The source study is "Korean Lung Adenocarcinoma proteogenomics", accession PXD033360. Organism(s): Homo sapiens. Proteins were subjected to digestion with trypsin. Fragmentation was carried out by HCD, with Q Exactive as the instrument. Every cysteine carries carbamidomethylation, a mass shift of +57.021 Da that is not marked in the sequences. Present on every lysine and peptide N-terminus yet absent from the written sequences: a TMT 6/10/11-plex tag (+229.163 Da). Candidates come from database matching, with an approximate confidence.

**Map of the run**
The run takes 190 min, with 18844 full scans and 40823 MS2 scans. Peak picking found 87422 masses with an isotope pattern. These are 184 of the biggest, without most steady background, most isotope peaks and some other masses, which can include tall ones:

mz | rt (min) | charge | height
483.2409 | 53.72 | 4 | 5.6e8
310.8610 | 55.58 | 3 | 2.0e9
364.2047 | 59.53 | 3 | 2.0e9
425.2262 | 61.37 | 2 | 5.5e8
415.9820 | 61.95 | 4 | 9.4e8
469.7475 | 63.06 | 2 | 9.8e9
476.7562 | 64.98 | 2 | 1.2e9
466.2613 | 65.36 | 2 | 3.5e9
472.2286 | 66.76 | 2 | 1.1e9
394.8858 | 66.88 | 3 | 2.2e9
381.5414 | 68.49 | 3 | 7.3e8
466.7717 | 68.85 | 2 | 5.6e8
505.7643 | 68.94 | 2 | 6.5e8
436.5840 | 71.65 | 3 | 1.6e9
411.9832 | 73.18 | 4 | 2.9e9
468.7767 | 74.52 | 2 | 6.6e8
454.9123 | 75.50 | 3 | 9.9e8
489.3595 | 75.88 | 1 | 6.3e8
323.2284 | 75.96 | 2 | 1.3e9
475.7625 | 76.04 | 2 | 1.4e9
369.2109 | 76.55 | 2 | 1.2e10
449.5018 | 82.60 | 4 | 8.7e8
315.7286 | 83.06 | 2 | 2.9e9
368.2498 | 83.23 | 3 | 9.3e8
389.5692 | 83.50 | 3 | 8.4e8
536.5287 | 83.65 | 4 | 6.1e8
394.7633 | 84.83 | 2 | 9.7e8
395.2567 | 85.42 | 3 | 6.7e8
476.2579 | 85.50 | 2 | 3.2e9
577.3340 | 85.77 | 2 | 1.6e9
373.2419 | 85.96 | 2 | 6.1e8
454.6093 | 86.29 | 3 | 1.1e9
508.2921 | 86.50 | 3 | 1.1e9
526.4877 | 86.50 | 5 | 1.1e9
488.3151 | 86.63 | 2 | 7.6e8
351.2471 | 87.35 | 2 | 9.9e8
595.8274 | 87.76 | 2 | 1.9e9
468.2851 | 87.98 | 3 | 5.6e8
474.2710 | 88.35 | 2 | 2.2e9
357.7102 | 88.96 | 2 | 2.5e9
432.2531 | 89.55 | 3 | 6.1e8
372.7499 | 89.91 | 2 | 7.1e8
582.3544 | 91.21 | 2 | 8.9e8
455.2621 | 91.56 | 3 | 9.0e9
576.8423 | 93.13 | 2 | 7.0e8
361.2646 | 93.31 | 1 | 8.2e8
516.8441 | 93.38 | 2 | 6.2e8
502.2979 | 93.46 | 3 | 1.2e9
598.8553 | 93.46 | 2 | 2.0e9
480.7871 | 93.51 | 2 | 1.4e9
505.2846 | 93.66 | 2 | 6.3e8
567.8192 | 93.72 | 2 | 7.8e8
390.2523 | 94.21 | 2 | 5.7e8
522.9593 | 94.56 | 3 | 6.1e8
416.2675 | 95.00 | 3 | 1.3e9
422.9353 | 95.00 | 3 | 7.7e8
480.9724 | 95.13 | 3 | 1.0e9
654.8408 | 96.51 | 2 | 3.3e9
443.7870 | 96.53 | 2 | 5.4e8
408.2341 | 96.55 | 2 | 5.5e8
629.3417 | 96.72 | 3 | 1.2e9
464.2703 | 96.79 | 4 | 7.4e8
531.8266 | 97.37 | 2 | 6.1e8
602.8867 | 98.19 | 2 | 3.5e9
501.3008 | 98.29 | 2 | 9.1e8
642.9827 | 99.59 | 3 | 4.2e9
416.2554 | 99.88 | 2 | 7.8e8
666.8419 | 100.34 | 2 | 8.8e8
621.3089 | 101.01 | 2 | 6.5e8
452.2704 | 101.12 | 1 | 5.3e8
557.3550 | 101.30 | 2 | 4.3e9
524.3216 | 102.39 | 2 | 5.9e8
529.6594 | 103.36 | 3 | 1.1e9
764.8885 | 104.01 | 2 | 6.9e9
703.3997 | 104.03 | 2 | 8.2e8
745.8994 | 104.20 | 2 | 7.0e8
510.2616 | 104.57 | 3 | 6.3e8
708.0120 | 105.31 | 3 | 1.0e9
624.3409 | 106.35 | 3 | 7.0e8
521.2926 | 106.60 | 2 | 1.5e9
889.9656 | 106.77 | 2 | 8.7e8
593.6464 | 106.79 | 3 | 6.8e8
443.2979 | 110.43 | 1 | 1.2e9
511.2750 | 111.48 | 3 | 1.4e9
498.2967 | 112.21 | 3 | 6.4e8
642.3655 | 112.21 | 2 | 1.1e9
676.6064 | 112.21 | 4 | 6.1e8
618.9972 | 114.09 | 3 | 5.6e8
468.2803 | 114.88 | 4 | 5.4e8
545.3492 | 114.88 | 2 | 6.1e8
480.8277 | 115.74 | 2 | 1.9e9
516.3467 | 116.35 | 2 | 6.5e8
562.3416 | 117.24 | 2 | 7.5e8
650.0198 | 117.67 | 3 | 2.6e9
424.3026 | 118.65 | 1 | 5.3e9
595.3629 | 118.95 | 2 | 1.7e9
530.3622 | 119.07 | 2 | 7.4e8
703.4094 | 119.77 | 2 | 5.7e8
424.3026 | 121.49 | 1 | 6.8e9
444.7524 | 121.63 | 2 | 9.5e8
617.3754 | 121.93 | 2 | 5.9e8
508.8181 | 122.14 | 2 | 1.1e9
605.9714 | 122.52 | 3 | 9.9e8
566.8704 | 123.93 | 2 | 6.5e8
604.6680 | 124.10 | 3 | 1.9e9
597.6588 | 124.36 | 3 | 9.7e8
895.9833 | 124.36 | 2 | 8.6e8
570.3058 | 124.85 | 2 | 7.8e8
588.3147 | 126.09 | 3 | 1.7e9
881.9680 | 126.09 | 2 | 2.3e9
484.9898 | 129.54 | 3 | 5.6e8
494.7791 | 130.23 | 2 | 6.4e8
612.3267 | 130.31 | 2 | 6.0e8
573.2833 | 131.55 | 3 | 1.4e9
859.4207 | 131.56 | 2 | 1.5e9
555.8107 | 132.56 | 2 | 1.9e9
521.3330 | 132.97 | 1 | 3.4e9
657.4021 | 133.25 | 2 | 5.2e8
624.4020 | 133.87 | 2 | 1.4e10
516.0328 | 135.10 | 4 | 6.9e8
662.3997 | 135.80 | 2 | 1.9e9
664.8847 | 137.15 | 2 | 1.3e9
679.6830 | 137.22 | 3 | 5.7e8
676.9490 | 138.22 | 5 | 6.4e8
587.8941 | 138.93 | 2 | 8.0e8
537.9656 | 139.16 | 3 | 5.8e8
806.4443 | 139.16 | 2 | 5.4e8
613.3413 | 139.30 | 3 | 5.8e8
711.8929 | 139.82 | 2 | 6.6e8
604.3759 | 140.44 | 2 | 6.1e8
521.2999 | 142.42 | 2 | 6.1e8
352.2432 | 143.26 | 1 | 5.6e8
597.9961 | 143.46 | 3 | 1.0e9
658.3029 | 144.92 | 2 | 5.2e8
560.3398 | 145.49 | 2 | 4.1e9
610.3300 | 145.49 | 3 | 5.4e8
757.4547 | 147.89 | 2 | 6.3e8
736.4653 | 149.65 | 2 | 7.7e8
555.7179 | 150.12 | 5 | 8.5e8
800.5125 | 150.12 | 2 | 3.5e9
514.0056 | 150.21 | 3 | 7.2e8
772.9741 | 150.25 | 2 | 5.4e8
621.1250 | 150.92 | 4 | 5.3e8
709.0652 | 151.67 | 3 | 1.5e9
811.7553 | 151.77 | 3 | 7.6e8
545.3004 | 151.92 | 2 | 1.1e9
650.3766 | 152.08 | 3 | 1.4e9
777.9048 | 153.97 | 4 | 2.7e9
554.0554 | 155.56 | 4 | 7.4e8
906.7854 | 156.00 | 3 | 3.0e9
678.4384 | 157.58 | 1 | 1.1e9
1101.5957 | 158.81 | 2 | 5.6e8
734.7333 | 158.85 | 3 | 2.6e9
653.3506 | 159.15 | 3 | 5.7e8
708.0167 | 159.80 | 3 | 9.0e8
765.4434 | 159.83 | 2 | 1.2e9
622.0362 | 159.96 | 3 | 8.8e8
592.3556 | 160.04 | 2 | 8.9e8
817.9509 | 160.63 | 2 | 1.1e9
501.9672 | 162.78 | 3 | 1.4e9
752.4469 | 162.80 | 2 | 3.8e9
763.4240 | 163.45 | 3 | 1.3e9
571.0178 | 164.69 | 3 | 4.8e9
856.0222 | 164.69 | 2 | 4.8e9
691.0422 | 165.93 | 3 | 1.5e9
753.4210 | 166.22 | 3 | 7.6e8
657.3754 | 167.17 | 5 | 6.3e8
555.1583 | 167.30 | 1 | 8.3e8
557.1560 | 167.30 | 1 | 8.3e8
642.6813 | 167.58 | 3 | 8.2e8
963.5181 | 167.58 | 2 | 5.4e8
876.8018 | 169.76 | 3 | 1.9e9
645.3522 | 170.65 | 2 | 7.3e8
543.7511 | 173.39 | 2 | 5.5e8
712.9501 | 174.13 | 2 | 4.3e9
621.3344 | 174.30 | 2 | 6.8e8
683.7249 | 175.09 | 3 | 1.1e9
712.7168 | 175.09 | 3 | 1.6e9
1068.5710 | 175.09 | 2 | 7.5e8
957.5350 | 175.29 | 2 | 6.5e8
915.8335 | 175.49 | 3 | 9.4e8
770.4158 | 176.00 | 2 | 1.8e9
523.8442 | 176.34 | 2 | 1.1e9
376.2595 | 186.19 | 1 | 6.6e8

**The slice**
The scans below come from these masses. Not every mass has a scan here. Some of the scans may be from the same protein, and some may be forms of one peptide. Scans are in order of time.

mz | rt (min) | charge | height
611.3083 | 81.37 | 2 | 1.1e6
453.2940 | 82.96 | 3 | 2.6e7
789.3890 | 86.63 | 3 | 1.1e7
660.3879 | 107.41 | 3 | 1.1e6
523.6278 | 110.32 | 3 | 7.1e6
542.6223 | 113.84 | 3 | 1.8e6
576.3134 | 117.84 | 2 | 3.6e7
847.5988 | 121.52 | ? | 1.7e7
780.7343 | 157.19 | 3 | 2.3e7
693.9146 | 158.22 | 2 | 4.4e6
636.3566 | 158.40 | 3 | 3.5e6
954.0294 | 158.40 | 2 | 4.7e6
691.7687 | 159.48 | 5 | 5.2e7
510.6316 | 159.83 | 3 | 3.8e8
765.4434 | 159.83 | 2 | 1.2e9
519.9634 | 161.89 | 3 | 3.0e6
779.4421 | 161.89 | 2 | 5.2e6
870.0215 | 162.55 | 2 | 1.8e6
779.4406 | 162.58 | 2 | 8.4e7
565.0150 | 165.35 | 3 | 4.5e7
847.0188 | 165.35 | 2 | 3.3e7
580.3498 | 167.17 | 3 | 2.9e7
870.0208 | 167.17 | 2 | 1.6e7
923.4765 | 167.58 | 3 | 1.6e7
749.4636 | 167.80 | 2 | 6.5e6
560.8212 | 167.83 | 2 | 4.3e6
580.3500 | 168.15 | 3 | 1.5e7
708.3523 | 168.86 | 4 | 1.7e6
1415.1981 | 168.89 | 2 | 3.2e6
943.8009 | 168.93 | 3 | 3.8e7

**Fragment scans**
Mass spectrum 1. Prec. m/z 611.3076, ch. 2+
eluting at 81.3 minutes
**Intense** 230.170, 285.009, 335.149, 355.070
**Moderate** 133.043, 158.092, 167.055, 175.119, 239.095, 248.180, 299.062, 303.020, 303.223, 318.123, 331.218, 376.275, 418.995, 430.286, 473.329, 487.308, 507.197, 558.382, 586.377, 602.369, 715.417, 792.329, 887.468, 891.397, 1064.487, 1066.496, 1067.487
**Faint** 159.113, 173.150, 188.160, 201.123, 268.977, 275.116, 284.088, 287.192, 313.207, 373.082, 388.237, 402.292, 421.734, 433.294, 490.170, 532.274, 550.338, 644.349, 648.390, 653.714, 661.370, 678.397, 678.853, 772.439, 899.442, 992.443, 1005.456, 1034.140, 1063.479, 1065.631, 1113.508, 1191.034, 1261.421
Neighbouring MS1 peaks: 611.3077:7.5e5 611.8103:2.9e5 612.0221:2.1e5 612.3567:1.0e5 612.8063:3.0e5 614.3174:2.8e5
Best hit: TVGVQ[+0.9840]GDCR
Confidence: 99%
Alternatives: none close
Peak assignments: imm. C(cam) at 133.043, y1-NH3 at 158.092, y1 at 175.119, intact tag at 230.170, a1 at 303.223, y2-NH3 at 318.123, b1 at 331.218, y2 at 335.149, a2 at 402.292, b2 at 430.286, b3 at 487.308, y4-NH3 at 490.170, y4 at 507.197, a4 at 558.382, b4 at 586.377, b5 at 715.417, b6 at 772.439, y7 at 792.329, b7 at 887.468, y8 at 891.397

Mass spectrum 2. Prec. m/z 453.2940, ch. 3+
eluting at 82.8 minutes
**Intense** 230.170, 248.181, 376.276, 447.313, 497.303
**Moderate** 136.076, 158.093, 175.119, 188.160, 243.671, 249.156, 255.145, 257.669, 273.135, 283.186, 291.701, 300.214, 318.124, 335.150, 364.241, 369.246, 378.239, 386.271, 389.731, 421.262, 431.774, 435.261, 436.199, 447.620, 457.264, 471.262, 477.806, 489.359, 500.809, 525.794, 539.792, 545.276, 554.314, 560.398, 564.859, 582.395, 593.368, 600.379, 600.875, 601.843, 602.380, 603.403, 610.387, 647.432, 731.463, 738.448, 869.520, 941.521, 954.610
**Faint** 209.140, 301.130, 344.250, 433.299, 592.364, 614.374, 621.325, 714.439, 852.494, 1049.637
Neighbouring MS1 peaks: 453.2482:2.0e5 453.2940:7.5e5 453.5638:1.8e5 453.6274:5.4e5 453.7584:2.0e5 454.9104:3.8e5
Best hit: RQIQNIK
Confidence: 99%
Alternatives: none close
Peak assignments: intact tag at 230.170, b2-NH3++ at 249.156, b2++ at 257.669, y1 at 376.276, b4++ at 378.239, b1 at 386.271, b5++ at 435.261, prec-NH3+++ at 447.620, y2 at 489.359, b2-NH3 at 497.303, y3 at 603.403, b3-NH3 at 610.387, y4-NH3 at 714.439, y4 at 731.463, b4-NH3 at 738.448, b5-NH3 at 852.494, b5 at 869.520

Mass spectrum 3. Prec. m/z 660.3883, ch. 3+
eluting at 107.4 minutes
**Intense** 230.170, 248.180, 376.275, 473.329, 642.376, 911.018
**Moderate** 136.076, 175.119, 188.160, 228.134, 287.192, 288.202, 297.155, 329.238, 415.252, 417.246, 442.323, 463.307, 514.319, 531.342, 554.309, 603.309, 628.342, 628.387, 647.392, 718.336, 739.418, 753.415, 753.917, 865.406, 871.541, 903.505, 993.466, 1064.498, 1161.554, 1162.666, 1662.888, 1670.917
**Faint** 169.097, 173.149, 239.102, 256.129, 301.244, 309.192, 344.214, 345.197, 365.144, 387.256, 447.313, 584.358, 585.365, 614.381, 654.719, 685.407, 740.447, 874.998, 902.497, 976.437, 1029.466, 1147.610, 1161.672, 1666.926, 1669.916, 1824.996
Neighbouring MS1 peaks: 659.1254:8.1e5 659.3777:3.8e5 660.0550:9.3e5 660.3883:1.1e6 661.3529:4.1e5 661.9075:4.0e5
Best hit: GGAVQPPRDGVLEPK with an M+1 precursor
Confidence: 99%
Alternatives: none close
Peak assignments: int. GAV at 228.134, intact tag at 230.170, b1 at 287.192, b2 at 344.214, y1 at 376.275, a3 at 387.256, b3 at 415.252, y2 at 473.329, b4 at 514.319, b9++ at 554.309, y3-H2O at 584.358, y3-H2O isotope at 585.365, a5 at 614.381, b5 at 642.376, b6 at 739.418, b13++ at 753.415, b13++ isotope at 753.917, y6 at 871.541, b10-NH3 at 1147.610

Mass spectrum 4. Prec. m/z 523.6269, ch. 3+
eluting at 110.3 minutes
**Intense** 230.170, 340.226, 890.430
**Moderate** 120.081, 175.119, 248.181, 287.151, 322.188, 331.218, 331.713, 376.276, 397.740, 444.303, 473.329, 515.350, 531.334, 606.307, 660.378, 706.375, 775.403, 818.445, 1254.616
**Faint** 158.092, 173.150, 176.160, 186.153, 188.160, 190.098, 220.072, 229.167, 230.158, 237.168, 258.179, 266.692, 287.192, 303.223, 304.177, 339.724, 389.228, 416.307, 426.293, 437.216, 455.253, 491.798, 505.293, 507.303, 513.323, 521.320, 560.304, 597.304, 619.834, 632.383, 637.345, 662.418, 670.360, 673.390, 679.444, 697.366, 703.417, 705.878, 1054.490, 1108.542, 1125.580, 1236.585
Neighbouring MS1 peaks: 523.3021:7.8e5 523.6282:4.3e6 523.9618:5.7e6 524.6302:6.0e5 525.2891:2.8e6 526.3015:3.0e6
Best hit: TLSEDDFRK
Confidence: 99%
Alternatives: none close
Peak assignments: imm. F at 120.081, intact tag at 230.170, y2-NH3++ at 258.179, y2++ at 266.692, a1 at 303.223, int. FR at 304.177, b1 at 331.218, y3-NH3++ at 331.713, y3++ at 340.226, y1 at 376.276, y4-NH3++ at 389.228, y4++ at 397.740, a2 at 416.307, b2-H2O at 426.293, b2 at 444.303, y5++ at 455.253, b3-H2O at 513.323, y2-NH3 at 515.350, b3 at 531.334, b8++ at 597.304, y8++ at 619.834, a4 at 632.383, b4 at 660.378, y3-NH3 at 662.418, y3 at 679.444, b5 at 775.403, b6 at 890.430, y7-NH3 at 1108.542, y7 at 1125.580

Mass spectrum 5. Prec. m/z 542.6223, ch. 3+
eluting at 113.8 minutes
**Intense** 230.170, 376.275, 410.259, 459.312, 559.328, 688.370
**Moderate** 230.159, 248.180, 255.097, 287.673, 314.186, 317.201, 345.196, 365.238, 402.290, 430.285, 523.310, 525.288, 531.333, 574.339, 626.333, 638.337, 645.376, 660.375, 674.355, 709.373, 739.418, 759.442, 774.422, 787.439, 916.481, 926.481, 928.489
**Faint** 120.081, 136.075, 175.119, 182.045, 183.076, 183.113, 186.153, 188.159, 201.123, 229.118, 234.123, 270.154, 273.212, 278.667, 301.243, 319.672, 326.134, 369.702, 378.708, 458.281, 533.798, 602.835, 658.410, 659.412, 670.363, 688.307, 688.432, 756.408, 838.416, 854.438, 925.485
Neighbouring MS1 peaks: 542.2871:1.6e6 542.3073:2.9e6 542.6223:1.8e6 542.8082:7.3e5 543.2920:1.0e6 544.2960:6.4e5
Best hit: SIEEVEADM[+15.9949]K with an M+1 precursor
Confidence: 99%
Alternatives: none close
Peak assignments: int. EV-CO at 201.123, int. EV at 229.118, intact tag at 230.170, y3-CH4SO++ at 287.673, b1 at 317.201, y3++ at 319.672, y1 at 376.275, a2 at 402.290, b2 at 430.285, y2-CH4SO at 459.312, y2 at 523.310, a3 at 531.333, b3 at 559.328, y3-CH4SO at 574.339, y3 at 638.337, y4-CH4SO at 645.376, a4 at 660.375, b4-H2O at 670.363, b4 at 688.370, y4 at 709.373, a5 at 759.442, y5-CH4SO at 774.422, b5 at 787.439, y5 at 838.416, b6 at 916.481

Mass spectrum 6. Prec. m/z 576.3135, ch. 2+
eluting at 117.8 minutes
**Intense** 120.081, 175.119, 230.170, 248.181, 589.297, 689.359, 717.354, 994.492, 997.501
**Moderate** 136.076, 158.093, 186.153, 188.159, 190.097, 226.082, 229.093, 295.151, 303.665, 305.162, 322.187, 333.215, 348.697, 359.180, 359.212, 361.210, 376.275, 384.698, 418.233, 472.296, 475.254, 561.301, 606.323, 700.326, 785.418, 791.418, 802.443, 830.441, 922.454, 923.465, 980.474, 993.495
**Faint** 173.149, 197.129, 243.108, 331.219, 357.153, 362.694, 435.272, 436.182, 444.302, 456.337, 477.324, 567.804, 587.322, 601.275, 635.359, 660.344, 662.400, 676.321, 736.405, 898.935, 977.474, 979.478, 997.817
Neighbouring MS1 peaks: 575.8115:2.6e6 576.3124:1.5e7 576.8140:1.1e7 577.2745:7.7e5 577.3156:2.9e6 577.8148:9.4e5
Best hit: MGGNQLFR
Confidence: 99%
Alternatives: none close
Peak assignments: imm. F at 120.081, y1-NH3 at 158.093, y1 at 175.119, int. GGN at 229.093, intact tag at 230.170, int. NQ at 243.108, y2-NH3 at 305.162, y2 at 322.187, a1 at 333.215, int. GGNQ at 357.153, b1 at 361.210, b2 at 418.233, y3 at 435.272, b3 at 475.254, a4 at 561.301, prec-NH3++ at 567.804, b4 at 589.297, y5-NH3 at 660.344, a5 at 689.359, b5-NH3 at 700.326, b5 at 717.354, y7 at 791.418, a6 at 802.443, b6 at 830.441

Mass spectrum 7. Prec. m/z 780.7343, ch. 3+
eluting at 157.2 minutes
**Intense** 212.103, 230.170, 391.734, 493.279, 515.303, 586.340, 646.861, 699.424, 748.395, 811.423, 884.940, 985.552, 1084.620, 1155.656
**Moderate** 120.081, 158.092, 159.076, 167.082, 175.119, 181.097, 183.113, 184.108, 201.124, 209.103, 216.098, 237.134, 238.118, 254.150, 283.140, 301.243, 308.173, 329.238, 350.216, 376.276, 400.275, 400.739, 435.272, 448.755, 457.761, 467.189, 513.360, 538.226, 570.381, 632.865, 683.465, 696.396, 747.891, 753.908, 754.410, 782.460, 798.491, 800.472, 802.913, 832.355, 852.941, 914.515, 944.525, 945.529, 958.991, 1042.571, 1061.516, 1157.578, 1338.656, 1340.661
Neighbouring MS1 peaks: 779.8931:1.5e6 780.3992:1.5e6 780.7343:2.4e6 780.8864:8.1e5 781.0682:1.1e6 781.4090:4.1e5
Best hit: VADALTNAVAHVDDM[+15.9949]PNALSA
Confidence: 90%
Alternatives: none close
Peak assignments: y2-H2O at 159.076, int. LS-H2O at 183.113, int. PN-CO at 184.108, int. LS at 201.124, int. AH at 209.103, int. PN at 212.103, int. TN at 216.098, intact tag at 230.170, int. HV at 237.134, int. PNA at 283.140, a1 at 301.243, int. VAH at 308.173, b1 at 329.238, b2 at 400.275, int. HVDD at 467.189, b3 at 515.303, b4 at 586.340, b11++ at 646.861, b12++ at 696.396, b5 at 699.424, b13++ at 753.908, b13++ isotope at 754.410, b6-H2O at 782.460, b6 at 800.472, b14-NH3++ at 802.913, b14++ at 811.423, b15++ at 884.940, b7 at 914.515, b8 at 985.552, b9 at 1084.620, b10 at 1155.656

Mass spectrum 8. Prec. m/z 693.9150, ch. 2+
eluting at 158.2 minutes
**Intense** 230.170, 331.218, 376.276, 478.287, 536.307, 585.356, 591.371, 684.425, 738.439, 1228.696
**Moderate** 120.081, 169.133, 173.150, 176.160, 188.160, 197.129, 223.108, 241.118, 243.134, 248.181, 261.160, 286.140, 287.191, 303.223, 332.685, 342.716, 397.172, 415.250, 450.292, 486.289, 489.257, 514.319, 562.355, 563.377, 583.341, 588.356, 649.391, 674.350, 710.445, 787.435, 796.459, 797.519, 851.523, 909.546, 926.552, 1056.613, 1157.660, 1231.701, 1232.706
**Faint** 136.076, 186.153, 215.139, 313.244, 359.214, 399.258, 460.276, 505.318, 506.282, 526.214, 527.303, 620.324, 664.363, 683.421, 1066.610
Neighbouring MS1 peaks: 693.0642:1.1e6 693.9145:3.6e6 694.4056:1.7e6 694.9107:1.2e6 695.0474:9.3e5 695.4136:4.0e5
Best hit: TFLFICK
Confidence: 99%
Alternatives: none close
Peak assignments: imm. F at 120.081, intact tag at 230.170, int. FL at 261.160, a1 at 303.223, b1 at 331.218, y1 at 376.276, a2 at 450.292, b2-H2O at 460.276, b2 at 478.287, y2 at 536.307, a3 at 563.377, b3 at 591.371, y3 at 649.391, a4 at 710.445, b4 at 738.439, y4 at 796.459, b5 at 851.523, y5 at 909.546, y6 at 1056.613

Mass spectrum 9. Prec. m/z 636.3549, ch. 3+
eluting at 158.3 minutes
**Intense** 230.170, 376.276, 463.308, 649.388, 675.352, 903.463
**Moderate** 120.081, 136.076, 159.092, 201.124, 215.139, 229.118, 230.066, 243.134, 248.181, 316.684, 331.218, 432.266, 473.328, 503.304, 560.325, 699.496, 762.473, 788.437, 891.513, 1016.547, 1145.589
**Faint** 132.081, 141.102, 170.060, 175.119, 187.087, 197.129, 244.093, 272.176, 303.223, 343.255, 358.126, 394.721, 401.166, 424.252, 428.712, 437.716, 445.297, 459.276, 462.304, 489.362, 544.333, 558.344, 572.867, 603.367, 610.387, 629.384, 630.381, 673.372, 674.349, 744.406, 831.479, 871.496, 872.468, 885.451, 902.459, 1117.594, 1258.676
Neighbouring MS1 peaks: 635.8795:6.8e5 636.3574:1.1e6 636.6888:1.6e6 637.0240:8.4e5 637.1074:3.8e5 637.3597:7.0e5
Best hit: TTAGDIDIELWSK
Confidence: 99%
Alternatives: none close
Peak assignments: imm. W at 159.092, int. DI-CO at 201.124, int. IE-CO at 215.139, int. DI at 229.118, intact tag at 230.170, int. IE at 243.134, int. AGD at 244.093, a1 at 303.223, y3-NH3++ at 316.684, b1 at 331.218, y1 at 376.276, int. GDID at 401.166, b2 at 432.266, y2-H2O at 445.297, y2 at 463.308, b3 at 503.304, b4 at 560.325, y3 at 649.388, b5 at 675.352, y4 at 762.473, b6 at 788.437, b7-H2O at 885.451, y5 at 891.513, b7 at 903.463, b8 at 1016.547, a9 at 1117.594, b9 at 1145.589, b10 at 1258.676

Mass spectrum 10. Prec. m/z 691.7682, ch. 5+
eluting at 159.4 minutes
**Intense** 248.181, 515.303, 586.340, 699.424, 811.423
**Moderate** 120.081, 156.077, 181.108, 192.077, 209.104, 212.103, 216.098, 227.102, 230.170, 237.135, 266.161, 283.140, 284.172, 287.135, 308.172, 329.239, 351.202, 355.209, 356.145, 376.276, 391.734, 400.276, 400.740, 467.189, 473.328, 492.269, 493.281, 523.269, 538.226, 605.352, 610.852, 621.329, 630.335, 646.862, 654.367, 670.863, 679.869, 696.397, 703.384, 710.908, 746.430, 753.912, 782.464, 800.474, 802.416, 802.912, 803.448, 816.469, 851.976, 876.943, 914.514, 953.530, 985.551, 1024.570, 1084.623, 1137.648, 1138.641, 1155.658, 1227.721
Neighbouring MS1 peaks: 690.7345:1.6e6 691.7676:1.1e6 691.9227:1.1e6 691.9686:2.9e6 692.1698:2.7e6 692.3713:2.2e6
Compared with scan 7, the neutral mass is about 1114.62 Da heavier. Shared peaks include scan 7's b7, b8, b9, b10, b11++, b12++, b13++ and b14++.
Best hit: VADALTNAVAHVDDMPNALSALSDLHAHK
Confidence: 99%
Alternatives: none close
Peak assignments: int. AH-CO at 181.108, int. AH at 209.104, int. PN at 212.103, int. TN at 216.098, intact tag at 230.170, int. HV at 237.135, int. PNA at 283.140, int. TNA at 287.135, int. VAH at 308.172, b1 at 329.239, y1 at 376.276, b2 at 400.276, int. HVDD at 467.189, b3 at 515.303, b4 at 586.340, y9++ at 610.852, b11++ at 646.862, y10++ at 654.367, b12++ at 696.397, b5 at 699.424, y11++ at 710.908, y12++ at 746.430, b13++ at 753.912, b6-H2O at 782.464, b6 at 800.474, b14-H2O++ at 802.416, b14-NH3++ at 802.912, y13++ at 803.448, b14++ at 811.423, y14++ at 851.976, b15++ at 876.943, b7 at 914.514, b8 at 985.551, b9 at 1084.623, b10-H2O at 1137.648, b10-NH3 at 1138.641, b10 at 1155.658

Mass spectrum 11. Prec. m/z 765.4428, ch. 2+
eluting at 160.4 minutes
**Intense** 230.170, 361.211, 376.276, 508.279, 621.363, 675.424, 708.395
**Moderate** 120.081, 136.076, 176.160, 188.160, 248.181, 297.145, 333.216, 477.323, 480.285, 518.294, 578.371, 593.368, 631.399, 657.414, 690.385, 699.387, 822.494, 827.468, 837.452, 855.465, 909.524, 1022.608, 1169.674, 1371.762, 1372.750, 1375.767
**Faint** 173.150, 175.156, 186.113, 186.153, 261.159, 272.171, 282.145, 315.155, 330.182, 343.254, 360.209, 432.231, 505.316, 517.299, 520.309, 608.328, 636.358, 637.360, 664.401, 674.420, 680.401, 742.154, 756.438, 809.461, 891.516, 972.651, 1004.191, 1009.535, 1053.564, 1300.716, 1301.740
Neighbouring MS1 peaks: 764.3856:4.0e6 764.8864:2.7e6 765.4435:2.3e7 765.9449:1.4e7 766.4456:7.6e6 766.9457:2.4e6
Best hit: MFLSFPTTK
Confidence: 99%
Alternatives: none close
Peak assignments: imm. F at 120.081, intact tag at 230.170, int. FL at 261.159, a1 at 333.216, b1 at 361.211, y1 at 376.276, y2 at 477.323, a2 at 480.285, b2 at 508.279, y3 at 578.371, a3 at 593.368, b3 at 621.363, y4-H2O at 657.414, y4 at 675.424, a4 at 680.401, b4-H2O at 690.385, b4 at 708.395, prec-H2O++ at 756.438, y5 at 822.494, a5 at 827.468, b5-H2O at 837.452, b5 at 855.465, y6-H2O at 891.516, y6 at 909.524, y7 at 1022.608, b7 at 1053.564, y8 at 1169.674

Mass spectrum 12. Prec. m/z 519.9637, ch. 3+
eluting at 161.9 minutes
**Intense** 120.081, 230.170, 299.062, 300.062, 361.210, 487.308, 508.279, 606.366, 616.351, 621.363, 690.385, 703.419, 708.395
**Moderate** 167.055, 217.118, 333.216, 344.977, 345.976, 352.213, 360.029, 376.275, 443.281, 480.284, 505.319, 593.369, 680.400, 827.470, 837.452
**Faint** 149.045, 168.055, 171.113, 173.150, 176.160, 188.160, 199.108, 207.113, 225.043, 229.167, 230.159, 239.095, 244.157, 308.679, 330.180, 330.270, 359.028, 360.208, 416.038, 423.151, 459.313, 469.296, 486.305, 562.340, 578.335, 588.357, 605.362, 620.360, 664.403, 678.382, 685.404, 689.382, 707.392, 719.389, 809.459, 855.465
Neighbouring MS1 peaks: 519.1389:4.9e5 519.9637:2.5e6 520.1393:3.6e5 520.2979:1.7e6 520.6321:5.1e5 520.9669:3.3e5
Against scan 11, the neutral mass is about 28.00 Da heavier. Recurring here: scan 11's b1, b2, b3, b4, b5 and y1. Shifted by that mass: scan 11's y2 to 505.319, y3 to 606.366, y4 to 703.419.
Best hit: MFLSFPTT[+27.9949]K
Confidence: 85%
Alternatives: none close
Peak assignments: imm. F at 120.081, int. PT-CO at 171.113, int. PT at 199.108, intact tag at 230.170, y2-H2O++ at 244.157, a1 at 333.216, y4++ at 352.213, b1 at 361.210, y1 at 376.275, a2 at 480.284, y2-H2O at 487.308, y2 at 505.319, b2 at 508.279, y3-H2O at 588.357, a3 at 593.369, y3 at 606.366, b3 at 621.363, a4 at 680.400, y4-H2O at 685.404, b4-H2O at 690.385, y4 at 703.419, b4 at 708.395, a5 at 827.470, b5-H2O at 837.452, b5 at 855.465

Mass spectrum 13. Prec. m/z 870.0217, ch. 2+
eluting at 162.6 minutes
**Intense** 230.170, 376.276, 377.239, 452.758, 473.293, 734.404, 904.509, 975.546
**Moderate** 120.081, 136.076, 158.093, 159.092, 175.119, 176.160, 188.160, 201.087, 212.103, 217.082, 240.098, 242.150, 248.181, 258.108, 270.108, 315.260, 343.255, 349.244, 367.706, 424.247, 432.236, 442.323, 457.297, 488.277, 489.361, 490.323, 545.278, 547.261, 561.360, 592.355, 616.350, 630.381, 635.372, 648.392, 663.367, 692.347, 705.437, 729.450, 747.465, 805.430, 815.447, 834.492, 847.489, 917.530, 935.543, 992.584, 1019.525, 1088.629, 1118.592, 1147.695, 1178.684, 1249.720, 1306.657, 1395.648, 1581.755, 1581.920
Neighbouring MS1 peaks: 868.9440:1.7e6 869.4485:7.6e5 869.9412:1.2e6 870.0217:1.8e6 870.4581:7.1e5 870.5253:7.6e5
Best hit: FLASVSTVLTS[+27.9949]K
Confidence: 50%
Alternatives: FLASVSTVLT[+27.9949]SK - 40%
Same sequence; the site is what is uncertain.
Peak assignments, taking the likeliest candidate: imm. F at 120.081, intact tag at 230.170, a1 at 349.244, y1 at 376.276, b1 at 377.239, y2-H2O at 473.293, y7-NH3++ at 488.277, b2 at 490.323, b3 at 561.360, y3 at 592.355, b4-H2O at 630.381, b4 at 648.392, y4 at 705.437, b5-H2O at 729.450, b5 at 747.465, b6 at 834.492, b7-H2O at 917.530, b7 at 935.543, y7 at 992.584, b9 at 1147.695, y9 at 1178.684, y10 at 1249.720

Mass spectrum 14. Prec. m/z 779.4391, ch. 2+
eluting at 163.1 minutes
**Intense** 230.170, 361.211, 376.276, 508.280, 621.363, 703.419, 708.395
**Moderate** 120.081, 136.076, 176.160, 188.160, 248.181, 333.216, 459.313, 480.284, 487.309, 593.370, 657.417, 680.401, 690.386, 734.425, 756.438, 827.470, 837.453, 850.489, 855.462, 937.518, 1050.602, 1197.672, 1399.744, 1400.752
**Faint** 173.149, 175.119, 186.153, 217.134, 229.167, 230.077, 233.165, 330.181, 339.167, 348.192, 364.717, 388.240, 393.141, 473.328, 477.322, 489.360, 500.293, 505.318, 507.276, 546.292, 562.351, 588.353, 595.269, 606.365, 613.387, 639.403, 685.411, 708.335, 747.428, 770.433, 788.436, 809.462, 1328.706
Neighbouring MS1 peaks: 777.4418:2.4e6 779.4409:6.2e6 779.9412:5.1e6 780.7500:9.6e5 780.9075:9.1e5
Best hit: MFLSFPT[+27.9949]TK
Confidence: 45%
Alternatives: MFLSFPTT[+27.9949]K - 45%
Same sequence; the site is what is uncertain.
Peak assignments, taking the likeliest candidate: imm. F at 120.081, intact tag at 230.170, int. FLS-H2O at 330.181, a1 at 333.216, int. FLS at 348.192, b1 at 361.211, y1 at 376.276, y2-H2O at 459.313, y2 at 477.322, a2 at 480.284, b2 at 508.280, y3-H2O at 588.353, a3 at 593.370, y3 at 606.365, b3 at 621.363, a4 at 680.401, y4-H2O at 685.411, b4-H2O at 690.386, y4 at 703.419, b4 at 708.395, prec-H2O++ at 770.433, a5 at 827.470, b5-H2O at 837.453, y5 at 850.489, b5 at 855.462, y6 at 937.518, y7 at 1050.602, y8 at 1197.672

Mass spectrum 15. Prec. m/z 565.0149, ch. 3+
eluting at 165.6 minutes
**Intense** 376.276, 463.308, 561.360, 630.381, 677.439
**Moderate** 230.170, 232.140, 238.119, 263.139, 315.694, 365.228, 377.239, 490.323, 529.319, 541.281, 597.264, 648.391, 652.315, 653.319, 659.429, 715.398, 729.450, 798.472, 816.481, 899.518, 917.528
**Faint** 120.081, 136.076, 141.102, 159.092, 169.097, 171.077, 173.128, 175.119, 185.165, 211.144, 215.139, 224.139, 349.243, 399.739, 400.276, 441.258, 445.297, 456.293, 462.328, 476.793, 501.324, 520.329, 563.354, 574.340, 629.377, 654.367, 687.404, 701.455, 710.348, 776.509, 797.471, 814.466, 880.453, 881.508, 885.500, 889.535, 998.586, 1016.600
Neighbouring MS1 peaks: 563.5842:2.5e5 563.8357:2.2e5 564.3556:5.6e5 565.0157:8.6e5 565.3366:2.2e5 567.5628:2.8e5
Best hit: FLAS[-18.0106]VSTVLTSK
Confidence: 85%
Alternatives: none close
Peak assignments: imm. F at 120.081, int. S[-18.0106]V-CO at 141.102, int. S[-18.0106]V at 169.097, int. LT at 215.139, intact tag at 230.170, a1 at 349.243, y1 at 376.276, b1 at 377.239, y2-H2O at 445.297, a2 at 462.328, y2 at 463.308, b2 at 490.323, b3 at 561.360, b4 at 630.381, y4-H2O at 659.429, y4 at 677.439, a5 at 701.455, b5 at 729.450, y5 at 776.509, b6-H2O at 798.472, b6 at 816.481, a7 at 889.535, b7-H2O at 899.518, b7 at 917.528, b8-H2O at 998.586, b8 at 1016.600

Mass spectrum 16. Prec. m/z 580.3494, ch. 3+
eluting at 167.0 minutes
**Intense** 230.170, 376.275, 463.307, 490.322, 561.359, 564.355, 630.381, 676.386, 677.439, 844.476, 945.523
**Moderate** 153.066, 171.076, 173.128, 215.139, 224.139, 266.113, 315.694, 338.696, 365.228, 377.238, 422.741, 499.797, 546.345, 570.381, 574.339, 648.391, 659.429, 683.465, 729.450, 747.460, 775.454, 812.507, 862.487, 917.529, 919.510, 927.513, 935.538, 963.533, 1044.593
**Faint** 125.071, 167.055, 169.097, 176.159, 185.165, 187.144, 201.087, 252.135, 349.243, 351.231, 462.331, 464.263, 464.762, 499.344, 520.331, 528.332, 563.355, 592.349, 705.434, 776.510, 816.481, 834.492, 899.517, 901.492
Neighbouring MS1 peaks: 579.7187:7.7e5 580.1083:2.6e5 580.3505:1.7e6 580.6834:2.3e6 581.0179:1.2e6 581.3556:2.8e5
Relative to scan 15, this peptide measures about 46.00 Da heavier. The peaks in common include that scan's b1, b2, b3, y1, y2, y4 and y5. Shifted by that mass: scan 15's b6 to 862.487, b7 to 963.533.
Best hit: FLASVS[+27.9949]TVLTSK
Confidence: 55%
Alternatives: FLASVST[+27.9949]VLTSK - 30%
Same sequence; the site is what is uncertain.
Peak assignments, taking the likeliest candidate: int. LT-CO at 187.144, int. LT at 215.139, intact tag at 230.170, a1 at 349.243, y1 at 376.275, b1 at 377.238, a2 at 462.331, y2 at 463.307, b2 at 490.322, y3-H2O at 546.345, b3 at 561.359, y3 at 564.355, b4-H2O at 630.381, b4 at 648.391, y4-H2O at 659.429, y4 at 677.439, b5-H2O at 729.450, b5 at 747.460, y5 at 776.510, a6 at 834.492, b6-H2O at 844.476, b6 at 862.487, a7 at 935.538, b7-H2O at 945.523, b7 at 963.533, b8-H2O at 1044.593

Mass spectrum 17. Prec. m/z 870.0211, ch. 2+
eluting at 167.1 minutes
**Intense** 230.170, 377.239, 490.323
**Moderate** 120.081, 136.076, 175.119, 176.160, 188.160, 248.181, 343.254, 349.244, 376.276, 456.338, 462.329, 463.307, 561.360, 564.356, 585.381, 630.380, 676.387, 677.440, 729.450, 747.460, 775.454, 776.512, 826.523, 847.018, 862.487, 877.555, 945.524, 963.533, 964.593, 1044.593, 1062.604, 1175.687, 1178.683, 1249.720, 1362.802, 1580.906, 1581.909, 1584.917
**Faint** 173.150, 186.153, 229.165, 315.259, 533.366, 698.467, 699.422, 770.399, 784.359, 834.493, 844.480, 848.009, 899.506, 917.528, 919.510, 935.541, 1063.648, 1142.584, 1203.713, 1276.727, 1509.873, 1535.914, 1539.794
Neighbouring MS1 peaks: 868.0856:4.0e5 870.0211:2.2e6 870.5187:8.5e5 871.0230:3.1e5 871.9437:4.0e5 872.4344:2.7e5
Relative to scan 15, the neutral mass is about 46.00 Da heavier. Shared peaks include scan 15's b1, b2, b3, y1, y2, y4 and y5. Shifted by that mass: that scan's b4 to 676.387, b5 to 775.454, b6 to 862.487, b7 to 963.533, b8 to 1062.604.
Best hit: FLAS[+27.9949]VSTVLTSK
Confidence: 90%
Alternatives: none close
Peak assignments: imm. F at 120.081, intact tag at 230.170, a1 at 349.244, y1 at 376.276, b1 at 377.239, a2 at 462.329, y2 at 463.307, b2 at 490.323, a3 at 533.366, b3 at 561.360, y3 at 564.356, b4 at 676.387, y4 at 677.440, a5 at 747.460, b5 at 775.454, y5 at 776.512, a6 at 834.493, b6-H2O at 844.480, b6 at 862.487, y6 at 877.555, a7 at 935.541, b7-H2O at 945.524, b7 at 963.533, y7 at 964.593, b8-H2O at 1044.593, b8 at 1062.604, y8 at 1063.648, b9 at 1175.687, y9 at 1178.683, y10 at 1249.720, b10 at 1276.727, y11 at 1362.802

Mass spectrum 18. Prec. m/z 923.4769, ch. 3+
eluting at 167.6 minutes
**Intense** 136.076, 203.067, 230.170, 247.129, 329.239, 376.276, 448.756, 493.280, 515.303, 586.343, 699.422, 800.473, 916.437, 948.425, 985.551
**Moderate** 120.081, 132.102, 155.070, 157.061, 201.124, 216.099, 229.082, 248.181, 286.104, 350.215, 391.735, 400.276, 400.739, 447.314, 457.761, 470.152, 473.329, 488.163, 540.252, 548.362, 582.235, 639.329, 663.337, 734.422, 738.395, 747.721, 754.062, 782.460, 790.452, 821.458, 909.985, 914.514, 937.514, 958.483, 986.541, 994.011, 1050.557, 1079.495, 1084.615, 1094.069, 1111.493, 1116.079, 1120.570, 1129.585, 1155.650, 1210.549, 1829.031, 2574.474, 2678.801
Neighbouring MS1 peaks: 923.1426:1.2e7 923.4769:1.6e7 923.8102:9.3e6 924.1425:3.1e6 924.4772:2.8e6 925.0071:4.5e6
Compared with scan 7, this peptide measures about 428.23 Da heavier. Recurring here: that scan's b3, b4, b5, b6, b7, b8, b9 and b10.
Best hit: VADALTNAVAHVDDM[+15.9949]PNALSALSDL
Confidence: 80%
Alternatives: VADALTNAVAHVDDMP[+15.9949]NALSALSDL - 10%
Same sequence; the site is what is uncertain.
Peak assignments, taking the likeliest candidate: y1 at 132.102, intact tag at 230.170, y2 at 247.129, b1 at 329.239, b2 at 400.276, b3 at 515.303, b4 at 586.343, b5 at 699.422, b6-H2O at 782.460, b6 at 800.473, b7 at 914.514, b8 at 985.551, b9 at 1084.615, b10 at 1155.650

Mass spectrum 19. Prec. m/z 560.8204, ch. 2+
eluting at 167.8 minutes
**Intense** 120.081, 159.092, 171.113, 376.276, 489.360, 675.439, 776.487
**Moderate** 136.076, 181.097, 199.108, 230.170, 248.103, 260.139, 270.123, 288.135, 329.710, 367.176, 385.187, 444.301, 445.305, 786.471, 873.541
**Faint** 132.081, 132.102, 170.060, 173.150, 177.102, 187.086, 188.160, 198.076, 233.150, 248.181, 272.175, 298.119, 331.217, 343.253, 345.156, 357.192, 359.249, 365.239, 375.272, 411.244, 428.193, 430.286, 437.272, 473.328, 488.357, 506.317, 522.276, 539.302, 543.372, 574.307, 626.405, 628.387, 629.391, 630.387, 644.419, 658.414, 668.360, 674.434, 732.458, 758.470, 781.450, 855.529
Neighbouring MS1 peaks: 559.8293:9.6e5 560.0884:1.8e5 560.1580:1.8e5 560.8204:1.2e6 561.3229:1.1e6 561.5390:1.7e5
Best hit: unidentified

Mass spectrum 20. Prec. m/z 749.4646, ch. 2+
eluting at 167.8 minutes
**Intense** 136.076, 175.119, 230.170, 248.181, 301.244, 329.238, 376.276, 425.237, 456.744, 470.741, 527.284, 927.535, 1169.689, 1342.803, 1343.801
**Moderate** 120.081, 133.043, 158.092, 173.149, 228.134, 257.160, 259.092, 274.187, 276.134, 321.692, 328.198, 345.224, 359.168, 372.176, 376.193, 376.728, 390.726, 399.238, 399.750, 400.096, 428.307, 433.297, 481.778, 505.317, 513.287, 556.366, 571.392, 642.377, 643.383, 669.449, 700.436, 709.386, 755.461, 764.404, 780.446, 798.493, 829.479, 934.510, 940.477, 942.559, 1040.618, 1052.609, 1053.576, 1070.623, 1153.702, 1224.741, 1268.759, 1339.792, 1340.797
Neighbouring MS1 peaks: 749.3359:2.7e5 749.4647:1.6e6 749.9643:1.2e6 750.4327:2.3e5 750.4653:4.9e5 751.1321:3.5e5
Best hit: VVQLEELLAVR
Confidence: 99%
Alternatives: none close
Peak assignments: y1-NH3 at 158.092, y1 at 175.119, intact tag at 230.170, y2-NH3 at 257.160, y2 at 274.187, a1 at 301.244, y3-NH3 at 328.198, b1 at 329.238, y3 at 345.224, int. LEE at 372.176, b2 at 428.307, b3 at 556.366, y5 at 571.392, b4 at 669.449, y6 at 700.436, b5 at 798.493, y7 at 829.479, b6 at 927.535, y8 at 942.559, b7 at 1040.618, y9-H2O at 1052.609, y9 at 1070.623, b8 at 1153.702, y10 at 1169.689, b9 at 1224.741

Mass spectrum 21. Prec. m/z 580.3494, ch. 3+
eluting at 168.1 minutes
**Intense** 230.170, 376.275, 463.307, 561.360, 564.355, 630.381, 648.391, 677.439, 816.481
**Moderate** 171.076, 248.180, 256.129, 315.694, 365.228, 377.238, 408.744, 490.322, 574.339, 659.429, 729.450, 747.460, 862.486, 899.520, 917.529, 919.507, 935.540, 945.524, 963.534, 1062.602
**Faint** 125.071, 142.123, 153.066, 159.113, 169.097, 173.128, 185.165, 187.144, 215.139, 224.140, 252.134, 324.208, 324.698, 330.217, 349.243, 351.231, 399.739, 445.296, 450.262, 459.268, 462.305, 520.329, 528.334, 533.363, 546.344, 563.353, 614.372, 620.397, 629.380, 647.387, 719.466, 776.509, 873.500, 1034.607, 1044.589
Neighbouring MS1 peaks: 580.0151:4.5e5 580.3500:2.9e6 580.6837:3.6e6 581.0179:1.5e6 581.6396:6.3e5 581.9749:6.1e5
Same neutral mass as scan 17, at another charge. A modification may sit on another residue here, which would move the fragments between the two sites. Shared peaks include scan 17's b6, b7, b8, y1, y2, y3, y4 and y5.
Best hit: FLASVS[+27.9949]TVLTSK
Confidence: 65%
Alternatives: FLASVST[+27.9949]VLTSK - 25%
Same sequence; the site is what is uncertain.
Peak assignments, taking the likeliest candidate: int. LT-CO at 187.144, int. LT at 215.139, intact tag at 230.170, y4-H2O++ at 330.217, a1 at 349.243, y1 at 376.275, b1 at 377.238, y2-H2O at 445.296, y2 at 463.307, b2 at 490.322, a3 at 533.363, y3-H2O at 546.344, b3 at 561.360, y3 at 564.355, a4 at 620.397, b4-H2O at 630.381, b4 at 648.391, y4-H2O at 659.429, y4 at 677.439, a5 at 719.466, b5-H2O at 729.450, b5 at 747.460, y5 at 776.509, b6 at 862.486, a7 at 935.540, b7-H2O at 945.524, b7 at 963.534, a8 at 1034.607, b8-H2O at 1044.589, b8 at 1062.602

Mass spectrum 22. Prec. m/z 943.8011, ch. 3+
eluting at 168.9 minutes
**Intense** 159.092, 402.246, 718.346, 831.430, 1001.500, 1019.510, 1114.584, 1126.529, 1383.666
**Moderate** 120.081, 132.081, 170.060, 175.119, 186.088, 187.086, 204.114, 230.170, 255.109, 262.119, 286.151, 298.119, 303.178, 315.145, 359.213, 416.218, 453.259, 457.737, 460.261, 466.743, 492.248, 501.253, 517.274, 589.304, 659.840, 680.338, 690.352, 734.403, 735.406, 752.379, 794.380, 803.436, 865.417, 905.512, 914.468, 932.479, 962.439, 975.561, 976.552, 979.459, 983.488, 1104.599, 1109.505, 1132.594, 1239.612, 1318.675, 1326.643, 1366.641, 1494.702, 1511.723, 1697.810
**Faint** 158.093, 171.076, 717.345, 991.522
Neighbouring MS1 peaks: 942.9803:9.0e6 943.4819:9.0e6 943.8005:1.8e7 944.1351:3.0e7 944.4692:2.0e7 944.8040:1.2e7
Best hit: ETEEITSLWQGSLFNANYDVQR
Confidence: 99%
Alternatives: none close
Peak assignments: imm. F at 120.081, y1-NH3 at 158.093, imm. W at 159.092, y1 at 175.119, int. QG at 186.088, intact tag at 230.170, int. FN at 262.119, y2-NH3 at 286.151, y2 at 303.178, int. WQ at 315.145, b1 at 359.213, y3 at 402.246, b2 at 460.261, y4 at 517.274, b3 at 589.304, y5 at 680.338, a4 at 690.352, b4 at 718.346, y6 at 794.380, a5 at 803.436, b5 at 831.430, y7 at 865.417, b6-H2O at 914.468, b6 at 932.479, y8-NH3 at 962.439, y8 at 979.459, b7-H2O at 1001.500, b7 at 1019.510, a8 at 1104.599, y9-NH3 at 1109.505, b8-H2O at 1114.584, y9 at 1126.529, b8 at 1132.594, y10 at 1239.612, b9 at 1318.675, y11 at 1326.643, y12-NH3 at 1366.641, y12 at 1383.666, y13-NH3 at 1494.702, y13 at 1511.723, y14 at 1697.810

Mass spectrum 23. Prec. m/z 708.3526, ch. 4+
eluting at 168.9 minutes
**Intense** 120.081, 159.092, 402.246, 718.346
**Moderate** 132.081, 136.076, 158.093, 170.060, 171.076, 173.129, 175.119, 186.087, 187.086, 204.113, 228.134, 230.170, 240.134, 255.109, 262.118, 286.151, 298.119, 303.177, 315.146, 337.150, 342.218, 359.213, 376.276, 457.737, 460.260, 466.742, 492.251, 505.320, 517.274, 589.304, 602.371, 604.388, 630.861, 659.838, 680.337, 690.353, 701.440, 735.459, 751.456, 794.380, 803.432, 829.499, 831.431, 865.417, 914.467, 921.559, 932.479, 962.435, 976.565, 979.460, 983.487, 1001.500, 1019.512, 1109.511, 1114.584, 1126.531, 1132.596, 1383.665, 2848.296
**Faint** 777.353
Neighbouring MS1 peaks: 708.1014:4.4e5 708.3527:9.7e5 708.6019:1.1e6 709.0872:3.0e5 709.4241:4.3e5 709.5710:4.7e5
Best hit: ETEEITSLWQGSLFNANYDVQR with an M+1 precursor
Confidence: 98%
Alternatives: none close
Peak assignments: imm. F at 120.081, imm. Y at 136.076, y1-NH3 at 158.093, imm. W at 159.092, y1 at 175.119, int. QG at 186.087, int. VQ at 228.134, intact tag at 230.170, int. FN at 262.118, y2-NH3 at 286.151, y2 at 303.177, int. WQ at 315.146, b1 at 359.213, y3 at 402.246, b2 at 460.260, y4 at 517.274, b3 at 589.304, y5 at 680.337, a4 at 690.353, b4 at 718.346, y6-NH3 at 777.353, y6 at 794.380, a5 at 803.432, b5 at 831.431, y7 at 865.417, b6-H2O at 914.467, b6 at 932.479, y8-NH3 at 962.435, y8 at 979.460, b7-H2O at 1001.500, b7 at 1019.512, y9-NH3 at 1109.511, b8-H2O at 1114.584, y9 at 1126.531, b8 at 1132.596, y12 at 1383.665

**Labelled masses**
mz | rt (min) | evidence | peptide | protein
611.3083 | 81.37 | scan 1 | TVGVQ[+0.9840]GDCR | GMPS
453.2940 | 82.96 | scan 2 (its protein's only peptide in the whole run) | RQIQNIK | RCOR1 (rests on one peptide)
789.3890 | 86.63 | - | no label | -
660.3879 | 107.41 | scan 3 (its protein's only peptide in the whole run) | GGAVQPPRDGVLEPK with an M+1 precursor | RALBP1 (rests on one peptide)
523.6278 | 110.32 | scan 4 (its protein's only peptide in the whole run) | TLSEDDFRK | SCN7A (rests on one peptide)
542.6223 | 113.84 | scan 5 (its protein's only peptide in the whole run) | SIEEVEADM[+15.9949]K with an M+1 precursor | CCDC22 (rests on one peptide)
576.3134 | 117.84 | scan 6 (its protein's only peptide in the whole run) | MGGNQLFR | GALNT7 (rests on one peptide)
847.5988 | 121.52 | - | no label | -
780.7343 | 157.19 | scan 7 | VADALTNAVAHVDDM[+15.9949]PNALSA | HBA1 (or a close relative)
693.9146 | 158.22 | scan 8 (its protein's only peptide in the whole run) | TFLFICK | CD207 (rests on one peptide)
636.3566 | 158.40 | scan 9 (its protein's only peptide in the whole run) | TTAGDIDIELWSK | CWC27 (rests on one peptide)
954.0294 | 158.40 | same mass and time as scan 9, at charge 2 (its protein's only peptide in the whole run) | TTAGDIDIELWSK | CWC27 (rests on one peptide)
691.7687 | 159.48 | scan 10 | VADALTNAVAHVDDMPNALSALSDLHAHK | HBA1 (or a close relative)
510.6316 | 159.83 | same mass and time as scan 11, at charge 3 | MFLSFPTTK | HBA1 (or a close relative)
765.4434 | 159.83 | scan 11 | MFLSFPTTK | HBA1 (or a close relative)
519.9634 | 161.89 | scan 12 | MFLSFPTT[+27.9949]K | HBA1 (or a close relative)
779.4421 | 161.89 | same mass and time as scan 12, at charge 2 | MFLSFPTT[+27.9949]K | HBA1 (or a close relative)
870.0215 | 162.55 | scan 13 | FLASVSTVLTS[+27.9949]K (site uncertain) | HBA1 (or a close relative)
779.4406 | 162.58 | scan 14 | MFLSFPT[+27.9949]TK (site uncertain) | HBA1 (or a close relative)
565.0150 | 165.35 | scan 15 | FLAS[-18.0106]VSTVLTSK | HBA1 (or a close relative)
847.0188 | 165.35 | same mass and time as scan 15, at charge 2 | FLAS[-18.0106]VSTVLTSK | HBA1 (or a close relative)
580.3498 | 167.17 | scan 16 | FLASVS[+27.9949]TVLTSK (site uncertain) | HBA1 (or a close relative)
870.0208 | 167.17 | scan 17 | FLAS[+27.9949]VSTVLTSK | HBA1 (or a close relative)
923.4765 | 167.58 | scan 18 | VADALTNAVAHVDDM[+15.9949]PNALSALSDL (site uncertain) | HBA1 (or a close relative)
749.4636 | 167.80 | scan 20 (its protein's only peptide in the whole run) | VVQLEELLAVR | DNAH9 (or a close relative) (rests on one peptide)
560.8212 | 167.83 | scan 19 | no label | -
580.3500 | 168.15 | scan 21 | FLASVS[+27.9949]TVLTSK (site uncertain) | HBA1 (or a close relative)
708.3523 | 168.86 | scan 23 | ETEEITSLWQGSLFNANYDVQR with an M+1 precursor | MESD
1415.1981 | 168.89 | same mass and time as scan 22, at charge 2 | ETEEITSLWQGSLFNANYDVQR | MESD
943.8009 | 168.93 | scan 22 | ETEEITSLWQGSLFNANYDVQR | MESD

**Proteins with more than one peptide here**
- Scans 7, 10, 11, 12, 13, 14, 15, 16, 17, 18 and 21: 5 peptides of Hemoglobin subunit alpha (HBA1, P69905). These scans cover residues 33-41, 63-91 and 129-140 of its 142 residues.